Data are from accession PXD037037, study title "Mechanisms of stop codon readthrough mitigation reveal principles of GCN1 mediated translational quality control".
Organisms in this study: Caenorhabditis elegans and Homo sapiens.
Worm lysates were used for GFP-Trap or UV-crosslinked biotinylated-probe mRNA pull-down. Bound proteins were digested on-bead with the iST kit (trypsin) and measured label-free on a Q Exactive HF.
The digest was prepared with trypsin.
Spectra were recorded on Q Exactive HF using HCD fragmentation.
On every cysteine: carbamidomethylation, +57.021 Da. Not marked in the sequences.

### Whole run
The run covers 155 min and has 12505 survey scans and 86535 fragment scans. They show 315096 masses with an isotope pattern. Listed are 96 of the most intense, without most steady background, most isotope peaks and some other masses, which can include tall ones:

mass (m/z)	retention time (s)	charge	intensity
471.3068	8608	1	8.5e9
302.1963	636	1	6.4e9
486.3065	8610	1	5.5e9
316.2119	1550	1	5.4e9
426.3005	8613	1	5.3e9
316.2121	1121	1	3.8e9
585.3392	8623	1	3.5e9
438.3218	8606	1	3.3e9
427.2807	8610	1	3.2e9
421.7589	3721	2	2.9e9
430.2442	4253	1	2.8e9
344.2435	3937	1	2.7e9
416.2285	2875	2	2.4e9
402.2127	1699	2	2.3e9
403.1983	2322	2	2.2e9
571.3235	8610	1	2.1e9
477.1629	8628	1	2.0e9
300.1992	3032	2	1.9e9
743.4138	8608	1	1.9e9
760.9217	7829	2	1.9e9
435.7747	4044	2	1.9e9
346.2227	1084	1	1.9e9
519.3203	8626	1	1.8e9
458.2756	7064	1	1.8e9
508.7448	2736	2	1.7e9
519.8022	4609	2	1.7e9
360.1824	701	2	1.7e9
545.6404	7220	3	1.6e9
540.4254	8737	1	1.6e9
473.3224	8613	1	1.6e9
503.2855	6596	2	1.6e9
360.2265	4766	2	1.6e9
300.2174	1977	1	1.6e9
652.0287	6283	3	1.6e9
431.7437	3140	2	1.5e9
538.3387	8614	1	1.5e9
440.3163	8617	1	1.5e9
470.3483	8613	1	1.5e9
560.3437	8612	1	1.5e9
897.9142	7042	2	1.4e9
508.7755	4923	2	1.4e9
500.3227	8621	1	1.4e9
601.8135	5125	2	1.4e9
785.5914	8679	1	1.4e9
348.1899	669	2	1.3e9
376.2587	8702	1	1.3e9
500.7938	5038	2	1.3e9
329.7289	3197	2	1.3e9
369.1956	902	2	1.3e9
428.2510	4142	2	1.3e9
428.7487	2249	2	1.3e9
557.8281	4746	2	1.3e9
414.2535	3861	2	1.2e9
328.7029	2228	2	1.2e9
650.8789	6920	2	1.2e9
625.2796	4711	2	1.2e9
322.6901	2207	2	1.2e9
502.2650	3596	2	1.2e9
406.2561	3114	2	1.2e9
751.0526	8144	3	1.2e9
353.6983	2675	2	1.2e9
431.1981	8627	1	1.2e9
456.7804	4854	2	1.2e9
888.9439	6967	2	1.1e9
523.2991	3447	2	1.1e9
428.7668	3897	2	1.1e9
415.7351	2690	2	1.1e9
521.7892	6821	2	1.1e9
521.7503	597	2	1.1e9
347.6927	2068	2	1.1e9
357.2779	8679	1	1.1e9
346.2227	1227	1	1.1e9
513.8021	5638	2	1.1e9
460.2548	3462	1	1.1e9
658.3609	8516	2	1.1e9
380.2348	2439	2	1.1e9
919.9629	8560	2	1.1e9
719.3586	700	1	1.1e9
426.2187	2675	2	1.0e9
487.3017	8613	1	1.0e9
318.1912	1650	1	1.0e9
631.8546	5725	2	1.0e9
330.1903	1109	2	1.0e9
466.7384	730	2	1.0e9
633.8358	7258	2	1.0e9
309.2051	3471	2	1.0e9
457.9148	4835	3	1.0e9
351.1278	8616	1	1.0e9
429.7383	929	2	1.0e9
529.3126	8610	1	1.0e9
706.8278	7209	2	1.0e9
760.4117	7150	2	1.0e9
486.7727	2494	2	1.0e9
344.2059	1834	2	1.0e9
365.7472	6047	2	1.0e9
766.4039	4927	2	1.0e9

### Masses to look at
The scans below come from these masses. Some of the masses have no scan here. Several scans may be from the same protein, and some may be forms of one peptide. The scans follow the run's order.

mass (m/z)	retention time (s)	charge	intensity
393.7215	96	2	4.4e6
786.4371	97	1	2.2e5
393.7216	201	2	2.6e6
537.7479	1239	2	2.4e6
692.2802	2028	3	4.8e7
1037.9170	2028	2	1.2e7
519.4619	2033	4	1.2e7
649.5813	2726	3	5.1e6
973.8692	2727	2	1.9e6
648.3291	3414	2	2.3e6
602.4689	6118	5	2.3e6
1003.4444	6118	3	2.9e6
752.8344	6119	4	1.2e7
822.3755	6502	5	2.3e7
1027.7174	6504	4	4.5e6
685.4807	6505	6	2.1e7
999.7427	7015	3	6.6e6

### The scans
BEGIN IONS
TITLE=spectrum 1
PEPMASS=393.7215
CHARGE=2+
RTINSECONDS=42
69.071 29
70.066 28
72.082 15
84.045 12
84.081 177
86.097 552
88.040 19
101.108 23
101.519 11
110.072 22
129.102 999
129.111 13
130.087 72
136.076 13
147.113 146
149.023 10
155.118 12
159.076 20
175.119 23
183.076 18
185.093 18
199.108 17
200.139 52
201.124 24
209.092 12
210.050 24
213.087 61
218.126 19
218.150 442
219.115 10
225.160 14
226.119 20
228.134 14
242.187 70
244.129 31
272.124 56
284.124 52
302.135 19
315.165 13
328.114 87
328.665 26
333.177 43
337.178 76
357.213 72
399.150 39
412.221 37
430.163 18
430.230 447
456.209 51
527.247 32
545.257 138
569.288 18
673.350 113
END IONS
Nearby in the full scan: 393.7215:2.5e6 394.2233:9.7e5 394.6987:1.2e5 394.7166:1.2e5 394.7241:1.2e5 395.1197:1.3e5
Best match: IKDPDAK
Probability correct: 0.95
Other possibilities: none found
Source protein: Calreticulin (crt-1, P27798)
Matched peaks: 70.066 is Imm-P, 84.081 is Imm-K-NH3, 86.097 is Imm-L/I, 88.040 is Imm-D, 101.108 is Imm-K, 129.102 is y1-H2O, 130.087 is y1-NH3, 147.113 is y1, 185.093 is internal DP-CO, 200.139 is y2-H2O, 201.124 is y2-NH3, 213.087 is internal DP, 218.150 is y2, 225.160 is b2-NH3, 242.187 is b2, 244.129 is internal KD, 284.124 is internal PDA, 315.165 is y3-H2O, 328.114 is internal DPD, 328.665 is y6-NH3^2+, 333.177 is y3, 337.178 is y6^2+, 357.213 is b3, 399.150 is internal DPDA, 412.221 is y4-H2O, 430.230 is y4, 456.209 is internal KDPD, 527.247 is y5-H2O, 545.257 is y5, 569.288 is b5, 673.350 is y6

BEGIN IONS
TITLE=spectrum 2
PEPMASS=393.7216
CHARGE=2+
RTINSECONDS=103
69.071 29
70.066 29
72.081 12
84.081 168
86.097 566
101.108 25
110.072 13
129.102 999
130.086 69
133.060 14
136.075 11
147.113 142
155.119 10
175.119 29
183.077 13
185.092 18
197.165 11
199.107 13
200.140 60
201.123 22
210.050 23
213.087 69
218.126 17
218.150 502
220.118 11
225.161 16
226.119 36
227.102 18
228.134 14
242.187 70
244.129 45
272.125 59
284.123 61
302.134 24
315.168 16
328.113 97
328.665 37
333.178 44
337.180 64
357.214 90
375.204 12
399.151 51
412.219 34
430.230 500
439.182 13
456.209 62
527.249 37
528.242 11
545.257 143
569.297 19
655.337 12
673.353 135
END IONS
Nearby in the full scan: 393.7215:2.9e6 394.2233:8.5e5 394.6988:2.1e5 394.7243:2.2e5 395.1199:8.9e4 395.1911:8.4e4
Same precursor as scan 1. The peaks in common include that scan's b5, y1, y2, y3, y4, y5, y6 and y6^2+.
Best match: IKDPDAK
Probability correct: 0.95
Other possibilities: none found
Source protein: Calreticulin (crt-1, P27798)
Matched peaks: 70.066 is Imm-P, 84.081 is Imm-K-NH3, 86.097 is Imm-L/I, 101.108 is Imm-K, 129.102 is y1-H2O, 130.086 is y1-NH3, 147.113 is y1, 185.092 is internal DP-CO, 200.140 is y2-H2O, 201.123 is y2-NH3, 213.087 is internal DP, 218.150 is y2, 225.161 is b2-NH3, 242.187 is b2, 244.129 is internal KD, 284.123 is internal PDA, 315.168 is y3-H2O, 328.113 is internal DPD, 328.665 is y6-NH3^2+, 333.178 is y3, 337.180 is y6^2+, 357.214 is b3, 399.151 is internal DPDA, 412.219 is y4-H2O, 430.230 is y4, 456.209 is internal KDPD, 527.249 is y5-H2O, 545.257 is y5, 569.297 is b5, 655.337 is y6-H2O, 673.353 is y6

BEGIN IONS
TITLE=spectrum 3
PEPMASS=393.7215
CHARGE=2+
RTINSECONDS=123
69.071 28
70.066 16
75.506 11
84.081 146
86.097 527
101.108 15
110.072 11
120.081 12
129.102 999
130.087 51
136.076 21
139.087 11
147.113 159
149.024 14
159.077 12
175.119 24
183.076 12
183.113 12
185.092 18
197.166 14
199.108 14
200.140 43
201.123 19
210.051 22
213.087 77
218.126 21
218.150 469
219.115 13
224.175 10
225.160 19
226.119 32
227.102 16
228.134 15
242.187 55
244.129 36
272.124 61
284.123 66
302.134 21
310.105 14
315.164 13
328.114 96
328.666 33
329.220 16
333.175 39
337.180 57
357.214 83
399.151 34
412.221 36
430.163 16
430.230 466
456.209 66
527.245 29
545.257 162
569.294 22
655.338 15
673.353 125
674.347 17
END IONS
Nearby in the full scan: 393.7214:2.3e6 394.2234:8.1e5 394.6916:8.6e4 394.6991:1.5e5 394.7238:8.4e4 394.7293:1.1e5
The same precursor as scan 1. Shared peaks include that scan's b5, y1, y2, y3, y4, y5, y6 and y6^2+.
Best match: IKDPDAK
Probability correct: 0.95
Other possibilities: none found
Source protein: Calreticulin (crt-1, P27798)
Matched peaks: 70.066 is Imm-P, 84.081 is Imm-K-NH3, 86.097 is Imm-L/I, 101.108 is Imm-K, 129.102 is y1-H2O, 130.087 is y1-NH3, 147.113 is y1, 185.092 is internal DP-CO, 200.140 is y2-H2O, 201.123 is y2-NH3, 213.087 is internal DP, 218.150 is y2, 224.175 is b2-H2O, 225.160 is b2-NH3, 242.187 is b2, 244.129 is internal KD, 284.123 is internal PDA, 315.164 is y3-H2O, 328.114 is internal DPD, 328.666 is y6-NH3^2+, 329.220 is a3, 333.175 is y3, 337.180 is y6^2+, 357.214 is b3, 399.151 is internal DPDA, 412.221 is y4-H2O, 430.230 is y4, 456.209 is internal KDPD, 527.245 is y5-H2O, 545.257 is y5, 569.294 is b5, 655.338 is y6-H2O, 673.353 is y6

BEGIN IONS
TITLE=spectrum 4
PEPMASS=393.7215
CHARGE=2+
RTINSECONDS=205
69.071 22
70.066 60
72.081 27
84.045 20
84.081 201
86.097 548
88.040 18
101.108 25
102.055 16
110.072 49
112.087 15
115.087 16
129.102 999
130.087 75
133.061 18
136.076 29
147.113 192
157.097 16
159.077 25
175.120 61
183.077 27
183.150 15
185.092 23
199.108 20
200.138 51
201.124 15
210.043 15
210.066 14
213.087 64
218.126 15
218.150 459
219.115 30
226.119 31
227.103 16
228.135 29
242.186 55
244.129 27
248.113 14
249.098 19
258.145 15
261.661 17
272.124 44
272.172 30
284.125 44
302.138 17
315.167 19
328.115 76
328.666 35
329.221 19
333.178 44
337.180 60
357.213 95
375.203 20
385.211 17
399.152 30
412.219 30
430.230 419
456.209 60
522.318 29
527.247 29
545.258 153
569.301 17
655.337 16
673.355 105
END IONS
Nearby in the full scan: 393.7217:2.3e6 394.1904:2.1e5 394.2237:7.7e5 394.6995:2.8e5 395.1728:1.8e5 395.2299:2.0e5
Same precursor as scan 1, but 3 min later. The peaks in common include scan 1's b3, y1, y2, y3, y4, y5, y6 and y6^2+.
Best match: IKDPDAK
Probability correct: 0.98
Other possibilities: none found
Source protein: Calreticulin (crt-1, P27798)
Matched peaks: 70.066 is Imm-P, 84.081 is Imm-K-NH3, 86.097 is Imm-L/I, 88.040 is Imm-D, 101.108 is Imm-K, 129.102 is y1-H2O, 130.087 is y1-NH3, 147.113 is y1, 185.092 is internal DP-CO, 200.138 is y2-H2O, 201.124 is y2-NH3, 213.087 is internal DP, 218.150 is y2, 242.186 is b2, 244.129 is internal KD, 284.125 is internal PDA, 315.167 is y3-H2O, 328.115 is internal DPD, 328.666 is y6-NH3^2+, 329.221 is a3, 333.178 is y3, 337.180 is y6^2+, 357.213 is b3, 385.211 is p-NH3^2+, 399.152 is internal DPDA, 412.219 is y4-H2O, 430.230 is y4, 456.209 is internal KDPD, 527.247 is y5-H2O, 545.258 is y5, 655.337 is y6-H2O, 673.355 is y6

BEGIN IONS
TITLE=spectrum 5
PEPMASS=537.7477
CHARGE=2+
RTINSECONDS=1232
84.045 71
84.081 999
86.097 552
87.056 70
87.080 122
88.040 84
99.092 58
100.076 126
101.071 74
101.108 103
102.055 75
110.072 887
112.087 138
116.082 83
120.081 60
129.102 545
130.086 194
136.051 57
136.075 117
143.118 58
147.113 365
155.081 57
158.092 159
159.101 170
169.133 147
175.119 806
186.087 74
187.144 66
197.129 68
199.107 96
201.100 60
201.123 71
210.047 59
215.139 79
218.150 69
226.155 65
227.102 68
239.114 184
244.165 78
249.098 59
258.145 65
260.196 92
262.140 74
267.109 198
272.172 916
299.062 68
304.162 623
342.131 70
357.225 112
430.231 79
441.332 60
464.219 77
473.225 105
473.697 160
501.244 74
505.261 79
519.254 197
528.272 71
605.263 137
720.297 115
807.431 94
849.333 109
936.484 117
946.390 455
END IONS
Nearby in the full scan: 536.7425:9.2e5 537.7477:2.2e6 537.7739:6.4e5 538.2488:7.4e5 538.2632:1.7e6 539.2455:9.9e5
Best match: KPEDWDER
Probability correct: 0.99
Other possibilities: none found
Source protein: Calreticulin (crt-1, P27798) (or a close relative)
Matched peaks: 84.045 is Imm-E-H2O, 84.081 is Imm-K-NH3, 88.040 is Imm-D, 101.108 is a1, 102.055 is Imm-E, 112.087 is Imm-R-NH3, 158.092 is y1-NH3, 175.119 is y1, 226.155 is b2, 227.102 is b4-NH3^2+, 304.162 is y2, 342.131 is internal PED, 473.697 is y7^2+, 605.263 is y4, 720.297 is y5, 849.333 is y6, 946.390 is y7

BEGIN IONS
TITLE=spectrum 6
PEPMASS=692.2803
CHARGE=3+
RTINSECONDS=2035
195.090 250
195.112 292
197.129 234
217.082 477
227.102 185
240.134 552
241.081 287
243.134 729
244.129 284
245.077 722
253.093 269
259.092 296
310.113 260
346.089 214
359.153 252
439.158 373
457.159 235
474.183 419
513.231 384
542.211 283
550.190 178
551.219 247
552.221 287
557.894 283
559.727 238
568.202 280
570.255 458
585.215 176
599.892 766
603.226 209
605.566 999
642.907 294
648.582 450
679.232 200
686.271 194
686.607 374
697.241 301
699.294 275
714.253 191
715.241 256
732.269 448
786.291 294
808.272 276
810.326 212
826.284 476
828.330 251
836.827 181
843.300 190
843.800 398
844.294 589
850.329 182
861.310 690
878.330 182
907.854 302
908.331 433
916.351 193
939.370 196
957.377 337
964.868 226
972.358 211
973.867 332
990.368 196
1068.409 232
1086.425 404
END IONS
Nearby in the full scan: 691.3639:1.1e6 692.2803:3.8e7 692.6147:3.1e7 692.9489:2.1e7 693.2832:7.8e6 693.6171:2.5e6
Best match: KDDDEEEKEEEEGHDEL
Probability correct: 0.99
Other possibilities: none found
Source protein: Calreticulin (crt-1, P27798)
Matched peaks: 217.082 is internal DE-CO, 227.102 is b2-NH3, 241.081 is internal EE-H2O, 243.134 is y2-H2O, 244.129 is b2, 245.077 is internal DE, 253.093 is internal HD, 259.092 is internal EE, 310.113 is internal GHD, 346.089 is internal DDD, 359.153 is b3, 439.158 is internal EGHD, 457.159 is b4-NH3, 474.183 is b4, 513.231 is y4, 551.219 is b9-NH3^2+, 559.727 is b9^2+, 570.255 is y5, 585.215 is b5-H2O, 603.226 is b5, 686.271 is p-H2O^3+, 686.607 is p-NH3^3+, 699.294 is y6, 714.253 is b6-H2O, 715.241 is b6-NH3, 732.269 is b6, 810.326 is y7-H2O, 828.330 is y7, 843.300 is b7-H2O, 844.294 is b7-NH3, 850.329 is b14^2+, 861.310 is b7, 907.854 is b15^2+, 916.351 is y15^2+, 939.370 is y8-H2O, 957.377 is y8, 964.868 is y16-H2O^2+, 972.358 is b16^2+, 973.867 is y16^2+, 1068.409 is y9-H2O, 1086.425 is y9

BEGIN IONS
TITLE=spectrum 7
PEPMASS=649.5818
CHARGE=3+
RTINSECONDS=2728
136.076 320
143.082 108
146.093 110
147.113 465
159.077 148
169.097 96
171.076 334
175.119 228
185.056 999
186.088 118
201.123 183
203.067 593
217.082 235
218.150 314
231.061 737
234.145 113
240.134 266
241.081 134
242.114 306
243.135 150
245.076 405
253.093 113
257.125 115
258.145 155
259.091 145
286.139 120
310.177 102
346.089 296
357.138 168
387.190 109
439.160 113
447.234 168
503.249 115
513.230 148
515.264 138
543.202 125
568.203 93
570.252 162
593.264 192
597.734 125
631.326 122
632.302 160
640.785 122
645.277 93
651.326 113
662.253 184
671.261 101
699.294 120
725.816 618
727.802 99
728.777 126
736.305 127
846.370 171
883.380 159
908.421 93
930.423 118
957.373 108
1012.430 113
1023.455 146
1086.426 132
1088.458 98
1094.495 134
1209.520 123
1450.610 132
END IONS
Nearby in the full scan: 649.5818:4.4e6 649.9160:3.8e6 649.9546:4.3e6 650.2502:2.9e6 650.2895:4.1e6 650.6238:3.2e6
Compared with scan 6, this peptide measures about 128.10 Da lighter. Recurring here: scan 6's y4, y5, y6, y8 and y9. Moved by the same mass: scan 6's b3 to 231.061 (b2 here), b4 to 346.089 (b3 here).
Best match: DDDEEEKEEEEGHDEL
Probability correct: 0.90
Other possibilities: none found
Source protein: Calreticulin (crt-1, P27798)
Matched peaks: 203.067 is a2, 231.061 is b2, 243.135 is y2-H2O, 346.089 is b3, 387.190 is internal EEK, 439.160 is internal EGHD, 513.230 is y4, 570.252 is y5, 699.294 is y6, 727.802 is y12-H2O^2+, 957.373 is y8, 1086.426 is y9

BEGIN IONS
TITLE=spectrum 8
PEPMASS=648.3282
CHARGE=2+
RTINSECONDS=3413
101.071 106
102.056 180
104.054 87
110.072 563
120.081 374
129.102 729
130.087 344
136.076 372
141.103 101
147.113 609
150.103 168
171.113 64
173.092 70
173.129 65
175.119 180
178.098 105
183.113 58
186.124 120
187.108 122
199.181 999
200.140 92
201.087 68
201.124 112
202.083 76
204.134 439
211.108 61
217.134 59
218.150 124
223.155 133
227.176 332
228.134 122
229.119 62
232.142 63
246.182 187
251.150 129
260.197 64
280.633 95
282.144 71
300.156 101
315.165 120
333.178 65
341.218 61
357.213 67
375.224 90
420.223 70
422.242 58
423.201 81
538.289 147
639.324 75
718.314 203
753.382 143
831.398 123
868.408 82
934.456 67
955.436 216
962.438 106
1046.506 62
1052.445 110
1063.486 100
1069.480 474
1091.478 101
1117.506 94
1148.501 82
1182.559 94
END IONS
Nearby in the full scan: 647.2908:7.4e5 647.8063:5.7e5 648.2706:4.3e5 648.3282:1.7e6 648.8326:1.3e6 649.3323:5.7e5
Best match: ILNSDNTYEVK
Probability correct: 0.99
Other possibilities: none found
Source protein: Calreticulin (crt-1, P27798)
Matched peaks: 102.056 is Imm-E, 129.102 is y1-H2O, 130.087 is y1-NH3, 136.076 is Imm-Y, 147.113 is y1, 199.181 is a2, 200.140 is internal LN-CO, 201.124 is internal EV-CO, 202.083 is internal NS, 211.108 is internal EV-H2O, 227.176 is b2, 228.134 is internal LN, 229.119 is internal EV, 246.182 is y2, 315.165 is internal LNS, 341.218 is b3, 357.213 is y3-H2O, 375.224 is y3, 538.289 is y4, 753.382 is y6, 868.408 is y7, 955.436 is y8, 1052.445 is y9-NH3, 1069.480 is y9, 1182.559 is y10

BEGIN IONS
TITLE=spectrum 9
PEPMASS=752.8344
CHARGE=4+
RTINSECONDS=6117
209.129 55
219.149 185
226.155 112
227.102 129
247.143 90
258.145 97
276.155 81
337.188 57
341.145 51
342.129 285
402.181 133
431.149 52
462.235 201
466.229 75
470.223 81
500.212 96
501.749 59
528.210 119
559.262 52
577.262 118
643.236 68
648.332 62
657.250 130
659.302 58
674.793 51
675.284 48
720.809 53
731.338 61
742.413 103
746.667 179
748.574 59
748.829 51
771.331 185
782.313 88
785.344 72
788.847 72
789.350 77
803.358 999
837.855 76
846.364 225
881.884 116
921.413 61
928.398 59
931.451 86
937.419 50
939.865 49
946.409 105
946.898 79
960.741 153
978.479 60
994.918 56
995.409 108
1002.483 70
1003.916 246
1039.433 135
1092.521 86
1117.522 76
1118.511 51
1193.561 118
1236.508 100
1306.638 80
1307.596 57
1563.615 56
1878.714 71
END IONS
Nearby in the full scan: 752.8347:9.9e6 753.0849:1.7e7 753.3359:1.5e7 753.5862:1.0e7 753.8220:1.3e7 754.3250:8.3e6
Best match: KPEDWDEREYIDDAEDAKPEDWEK
Probability correct: 0.99
Other possibilities: none found
Source protein: Calreticulin (crt-1, P27798)
Matched peaks: 209.129 is b2-NH3, 226.155 is b2, 227.102 is b4-NH3^2+, 258.145 is y2-H2O, 276.155 is y2, 337.188 is b3-H2O, 342.129 is internal PED, 402.181 is y6^2+, 462.235 is y3, 466.229 is y7^2+, 470.223 is b4, 501.749 is y8^2+, 528.210 is internal PEDW, 559.262 is y9^2+, 577.262 is y4, 643.236 is internal PEDWD, 657.250 is internal PEDWE, 659.302 is y11^2+, 674.793 is b10^2+, 720.809 is y23^4+, 731.338 is b11^2+, 746.667 is y18^3+, 748.574 is p-NH3^4+, 748.829 is p-NH3^4+ isotope, 771.331 is b6, 785.344 is y6-H2O, 788.847 is b12^2+, 789.350 is b12^2+ isotope, 803.358 is y6, 837.855 is b13-NH3^2+, 846.364 is b13^2+, 881.884 is b14^2+, 928.398 is y22^3+, 931.451 is y7, 946.409 is b15^2+, 960.741 is y23^3+, 994.918 is b16-H2O^2+, 995.409 is b16-NH3^2+, 1002.483 is y8, 1003.916 is b16^2+, 1039.433 is b17^2+, 1117.522 is y9

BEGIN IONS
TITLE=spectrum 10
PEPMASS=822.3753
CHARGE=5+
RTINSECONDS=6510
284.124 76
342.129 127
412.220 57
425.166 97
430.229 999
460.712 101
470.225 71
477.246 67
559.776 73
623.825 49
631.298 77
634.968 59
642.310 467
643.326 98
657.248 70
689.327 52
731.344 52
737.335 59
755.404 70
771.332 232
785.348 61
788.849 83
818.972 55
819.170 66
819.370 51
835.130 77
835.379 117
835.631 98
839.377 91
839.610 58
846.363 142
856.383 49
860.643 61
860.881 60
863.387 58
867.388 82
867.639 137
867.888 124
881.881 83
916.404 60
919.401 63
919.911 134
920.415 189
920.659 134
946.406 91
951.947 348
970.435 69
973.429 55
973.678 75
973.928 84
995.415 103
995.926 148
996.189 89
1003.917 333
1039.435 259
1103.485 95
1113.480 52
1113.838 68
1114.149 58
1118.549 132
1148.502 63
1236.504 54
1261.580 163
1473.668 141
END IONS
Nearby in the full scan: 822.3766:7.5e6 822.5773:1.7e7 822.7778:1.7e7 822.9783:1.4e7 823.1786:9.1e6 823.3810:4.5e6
Compared with scan 9, this peptide measures about 1099.53 Da heavier. Recurring here: scan 9's b4, b6, b12^2+, b13^2+, b14^2+, b15^2+, b16^2+ and b17^2+. Shifted by that mass, divided by the ion's charge: that scan's y6^2+ to 951.947 (y16^2+ here).
Best match: KPEDWDEREYIDDAEDAKPEDWEKPEHIPDPDAK
Probability correct: 0.90
Other possibilities: none found
Source protein: Calreticulin (crt-1, P27798)
Matched peaks: 284.124 is internal PDA, 342.129 is internal PED, 412.220 is y4-H2O, 425.166 is internal PDPD, 430.229 is y4, 470.225 is b4, 477.246 is internal PEHI, 559.776 is y10^2+, 623.825 is y11^2+, 634.968 is y16^3+, 642.310 is y6, 657.248 is internal PEDWE, 689.327 is internal PEHIPD, 771.332 is b6, 785.348 is internal PEDWEK, 788.849 is b12^2+, 818.972 is p-NH3^5+, 819.170 is p-NH3^5+ isotope, 819.370 is p-NH3^5+ 2nd isotope, 846.363 is b13^2+, 881.881 is b14^2+, 946.406 is b15^2+, 951.947 is y16^2+, 1003.917 is b16^2+, 1039.435 is b17^2+, 1103.485 is b18^2+, 1118.549 is y10

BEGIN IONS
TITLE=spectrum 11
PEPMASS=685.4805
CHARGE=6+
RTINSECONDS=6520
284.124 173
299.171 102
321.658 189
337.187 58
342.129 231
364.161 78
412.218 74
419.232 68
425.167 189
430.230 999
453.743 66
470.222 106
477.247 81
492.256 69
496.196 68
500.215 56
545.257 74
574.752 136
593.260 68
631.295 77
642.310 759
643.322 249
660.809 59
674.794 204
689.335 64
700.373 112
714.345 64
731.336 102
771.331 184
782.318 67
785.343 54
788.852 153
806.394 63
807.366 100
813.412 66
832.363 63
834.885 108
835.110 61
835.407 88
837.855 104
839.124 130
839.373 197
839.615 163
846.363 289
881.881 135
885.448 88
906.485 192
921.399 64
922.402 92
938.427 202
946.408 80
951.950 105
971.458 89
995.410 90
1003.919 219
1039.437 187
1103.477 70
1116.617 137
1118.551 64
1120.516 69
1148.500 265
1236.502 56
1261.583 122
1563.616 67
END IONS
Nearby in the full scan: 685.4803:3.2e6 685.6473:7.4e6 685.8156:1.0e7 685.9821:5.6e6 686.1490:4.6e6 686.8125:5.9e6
Same neutral mass as scan 10, at another charge and at about the same time. The peaks in common include that scan's b15^2+, b16^2+, b17^2+, b18^2+, y4, y6, y10 and y16^2+.
Best match: KPEDWDEREYIDDAEDAKPEDWEKPEHIPDPDAK
Probability correct: 0.90
Other possibilities: none found
Source protein: Calreticulin (crt-1, P27798)
Matched peaks: 284.124 is internal PDA, 321.658 is y6^2+, 337.187 is b3-H2O, 342.129 is internal PED, 364.161 is internal PEH, 412.218 is y4-H2O, 425.167 is internal PDPD, 430.230 is y4, 470.222 is b4, 477.247 is internal PEHI, 492.256 is internal KPEH, 545.257 is y5, 593.260 is b9^2+, 642.310 is y6, 674.794 is b10^2+, 731.336 is b11^2+, 771.331 is b6, 785.343 is internal PEDWEK, 788.852 is b12^2+, 837.855 is b13-NH3^2+, 846.363 is b13^2+, 881.881 is b14^2+, 946.408 is b15^2+, 951.950 is y16^2+, 995.410 is b16-NH3^2+, 1003.919 is b16^2+, 1039.437 is b17^2+, 1103.477 is b18^2+, 1118.551 is y10

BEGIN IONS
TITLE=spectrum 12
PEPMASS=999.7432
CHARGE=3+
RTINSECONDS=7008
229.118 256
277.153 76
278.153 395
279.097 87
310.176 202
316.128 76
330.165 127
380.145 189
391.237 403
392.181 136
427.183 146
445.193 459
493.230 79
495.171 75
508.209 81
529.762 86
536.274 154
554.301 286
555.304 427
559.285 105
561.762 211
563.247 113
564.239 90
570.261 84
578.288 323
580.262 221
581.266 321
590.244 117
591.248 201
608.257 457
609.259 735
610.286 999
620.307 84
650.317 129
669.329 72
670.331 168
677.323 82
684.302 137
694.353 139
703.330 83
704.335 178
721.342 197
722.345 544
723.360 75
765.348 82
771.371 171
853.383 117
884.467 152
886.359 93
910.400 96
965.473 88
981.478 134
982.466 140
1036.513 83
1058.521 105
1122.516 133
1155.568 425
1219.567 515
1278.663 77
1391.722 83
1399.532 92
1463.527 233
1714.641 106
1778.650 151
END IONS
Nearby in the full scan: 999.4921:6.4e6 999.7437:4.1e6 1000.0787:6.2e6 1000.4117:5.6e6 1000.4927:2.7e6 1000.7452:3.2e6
Best match: KPEDWDDEM[+15.9949]DGEWEPPM[+15.9949]IDNPEYK
Probability correct: 0.90
Other possibilities: none found
Source protein: Calreticulin (crt-1, P27798)
Matched peaks: 310.176 is y2, 508.209 is b8^2+, 529.762 is y9-CH4SO^2+, 536.274 is y4, 561.762 is y9^2+, 570.261 is internal PPM[+15.9949]ID, 578.288 is y10-CH4SO^2+, 610.286 is y10^2+, 650.317 is y5, 684.302 is internal PPM[+15.9949]IDN, 765.348 is y6, 886.359 is b7, 1058.521 is y9-CH4SO, 1122.516 is y9, 1155.568 is y10-CH4SO, 1219.567 is y10, 1399.532 is b12-CH4SO, 1463.527 is b12, 1778.650 is b14

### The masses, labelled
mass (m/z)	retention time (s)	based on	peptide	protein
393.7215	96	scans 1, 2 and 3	IKDPDAK	crt-1
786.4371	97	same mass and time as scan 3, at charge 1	IKDPDAK	crt-1
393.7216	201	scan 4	IKDPDAK	crt-1
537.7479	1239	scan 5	KPEDWDER	crt-1 (or a close relative)
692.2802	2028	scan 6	KDDDEEEKEEEEGHDEL	crt-1
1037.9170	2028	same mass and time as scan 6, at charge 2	KDDDEEEKEEEEGHDEL	crt-1
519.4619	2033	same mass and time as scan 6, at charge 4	KDDDEEEKEEEEGHDEL	crt-1
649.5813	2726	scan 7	DDDEEEKEEEEGHDEL	crt-1
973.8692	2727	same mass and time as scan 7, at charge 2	DDDEEEKEEEEGHDEL	crt-1
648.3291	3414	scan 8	ILNSDNTYEVK	crt-1
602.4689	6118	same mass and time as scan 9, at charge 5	KPEDWDEREYIDDAEDAKPEDWEK	crt-1
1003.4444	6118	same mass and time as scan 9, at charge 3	KPEDWDEREYIDDAEDAKPEDWEK	crt-1
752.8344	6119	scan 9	KPEDWDEREYIDDAEDAKPEDWEK	crt-1
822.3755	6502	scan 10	KPEDWDEREYIDDAEDAKPEDWEKPEHIPDPDAK	crt-1
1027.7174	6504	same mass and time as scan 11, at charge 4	KPEDWDEREYIDDAEDAKPEDWEKPEHIPDPDAK	crt-1
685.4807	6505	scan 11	KPEDWDEREYIDDAEDAKPEDWEKPEHIPDPDAK	crt-1
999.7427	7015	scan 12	KPEDWDDEM[+15.9949]DGEWEPPM[+15.9949]IDNPEYK	crt-1

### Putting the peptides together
- Scans 1, 2, 3, 4, 5, 6, 7, 8, 9, 10, 11 and 12: 8 peptides of Calreticulin (crt-1, P27798). These scans cover residues 170-180, 203-267 and 379-395 of its 395 residues. 1 of the peptides could also come from a close relative.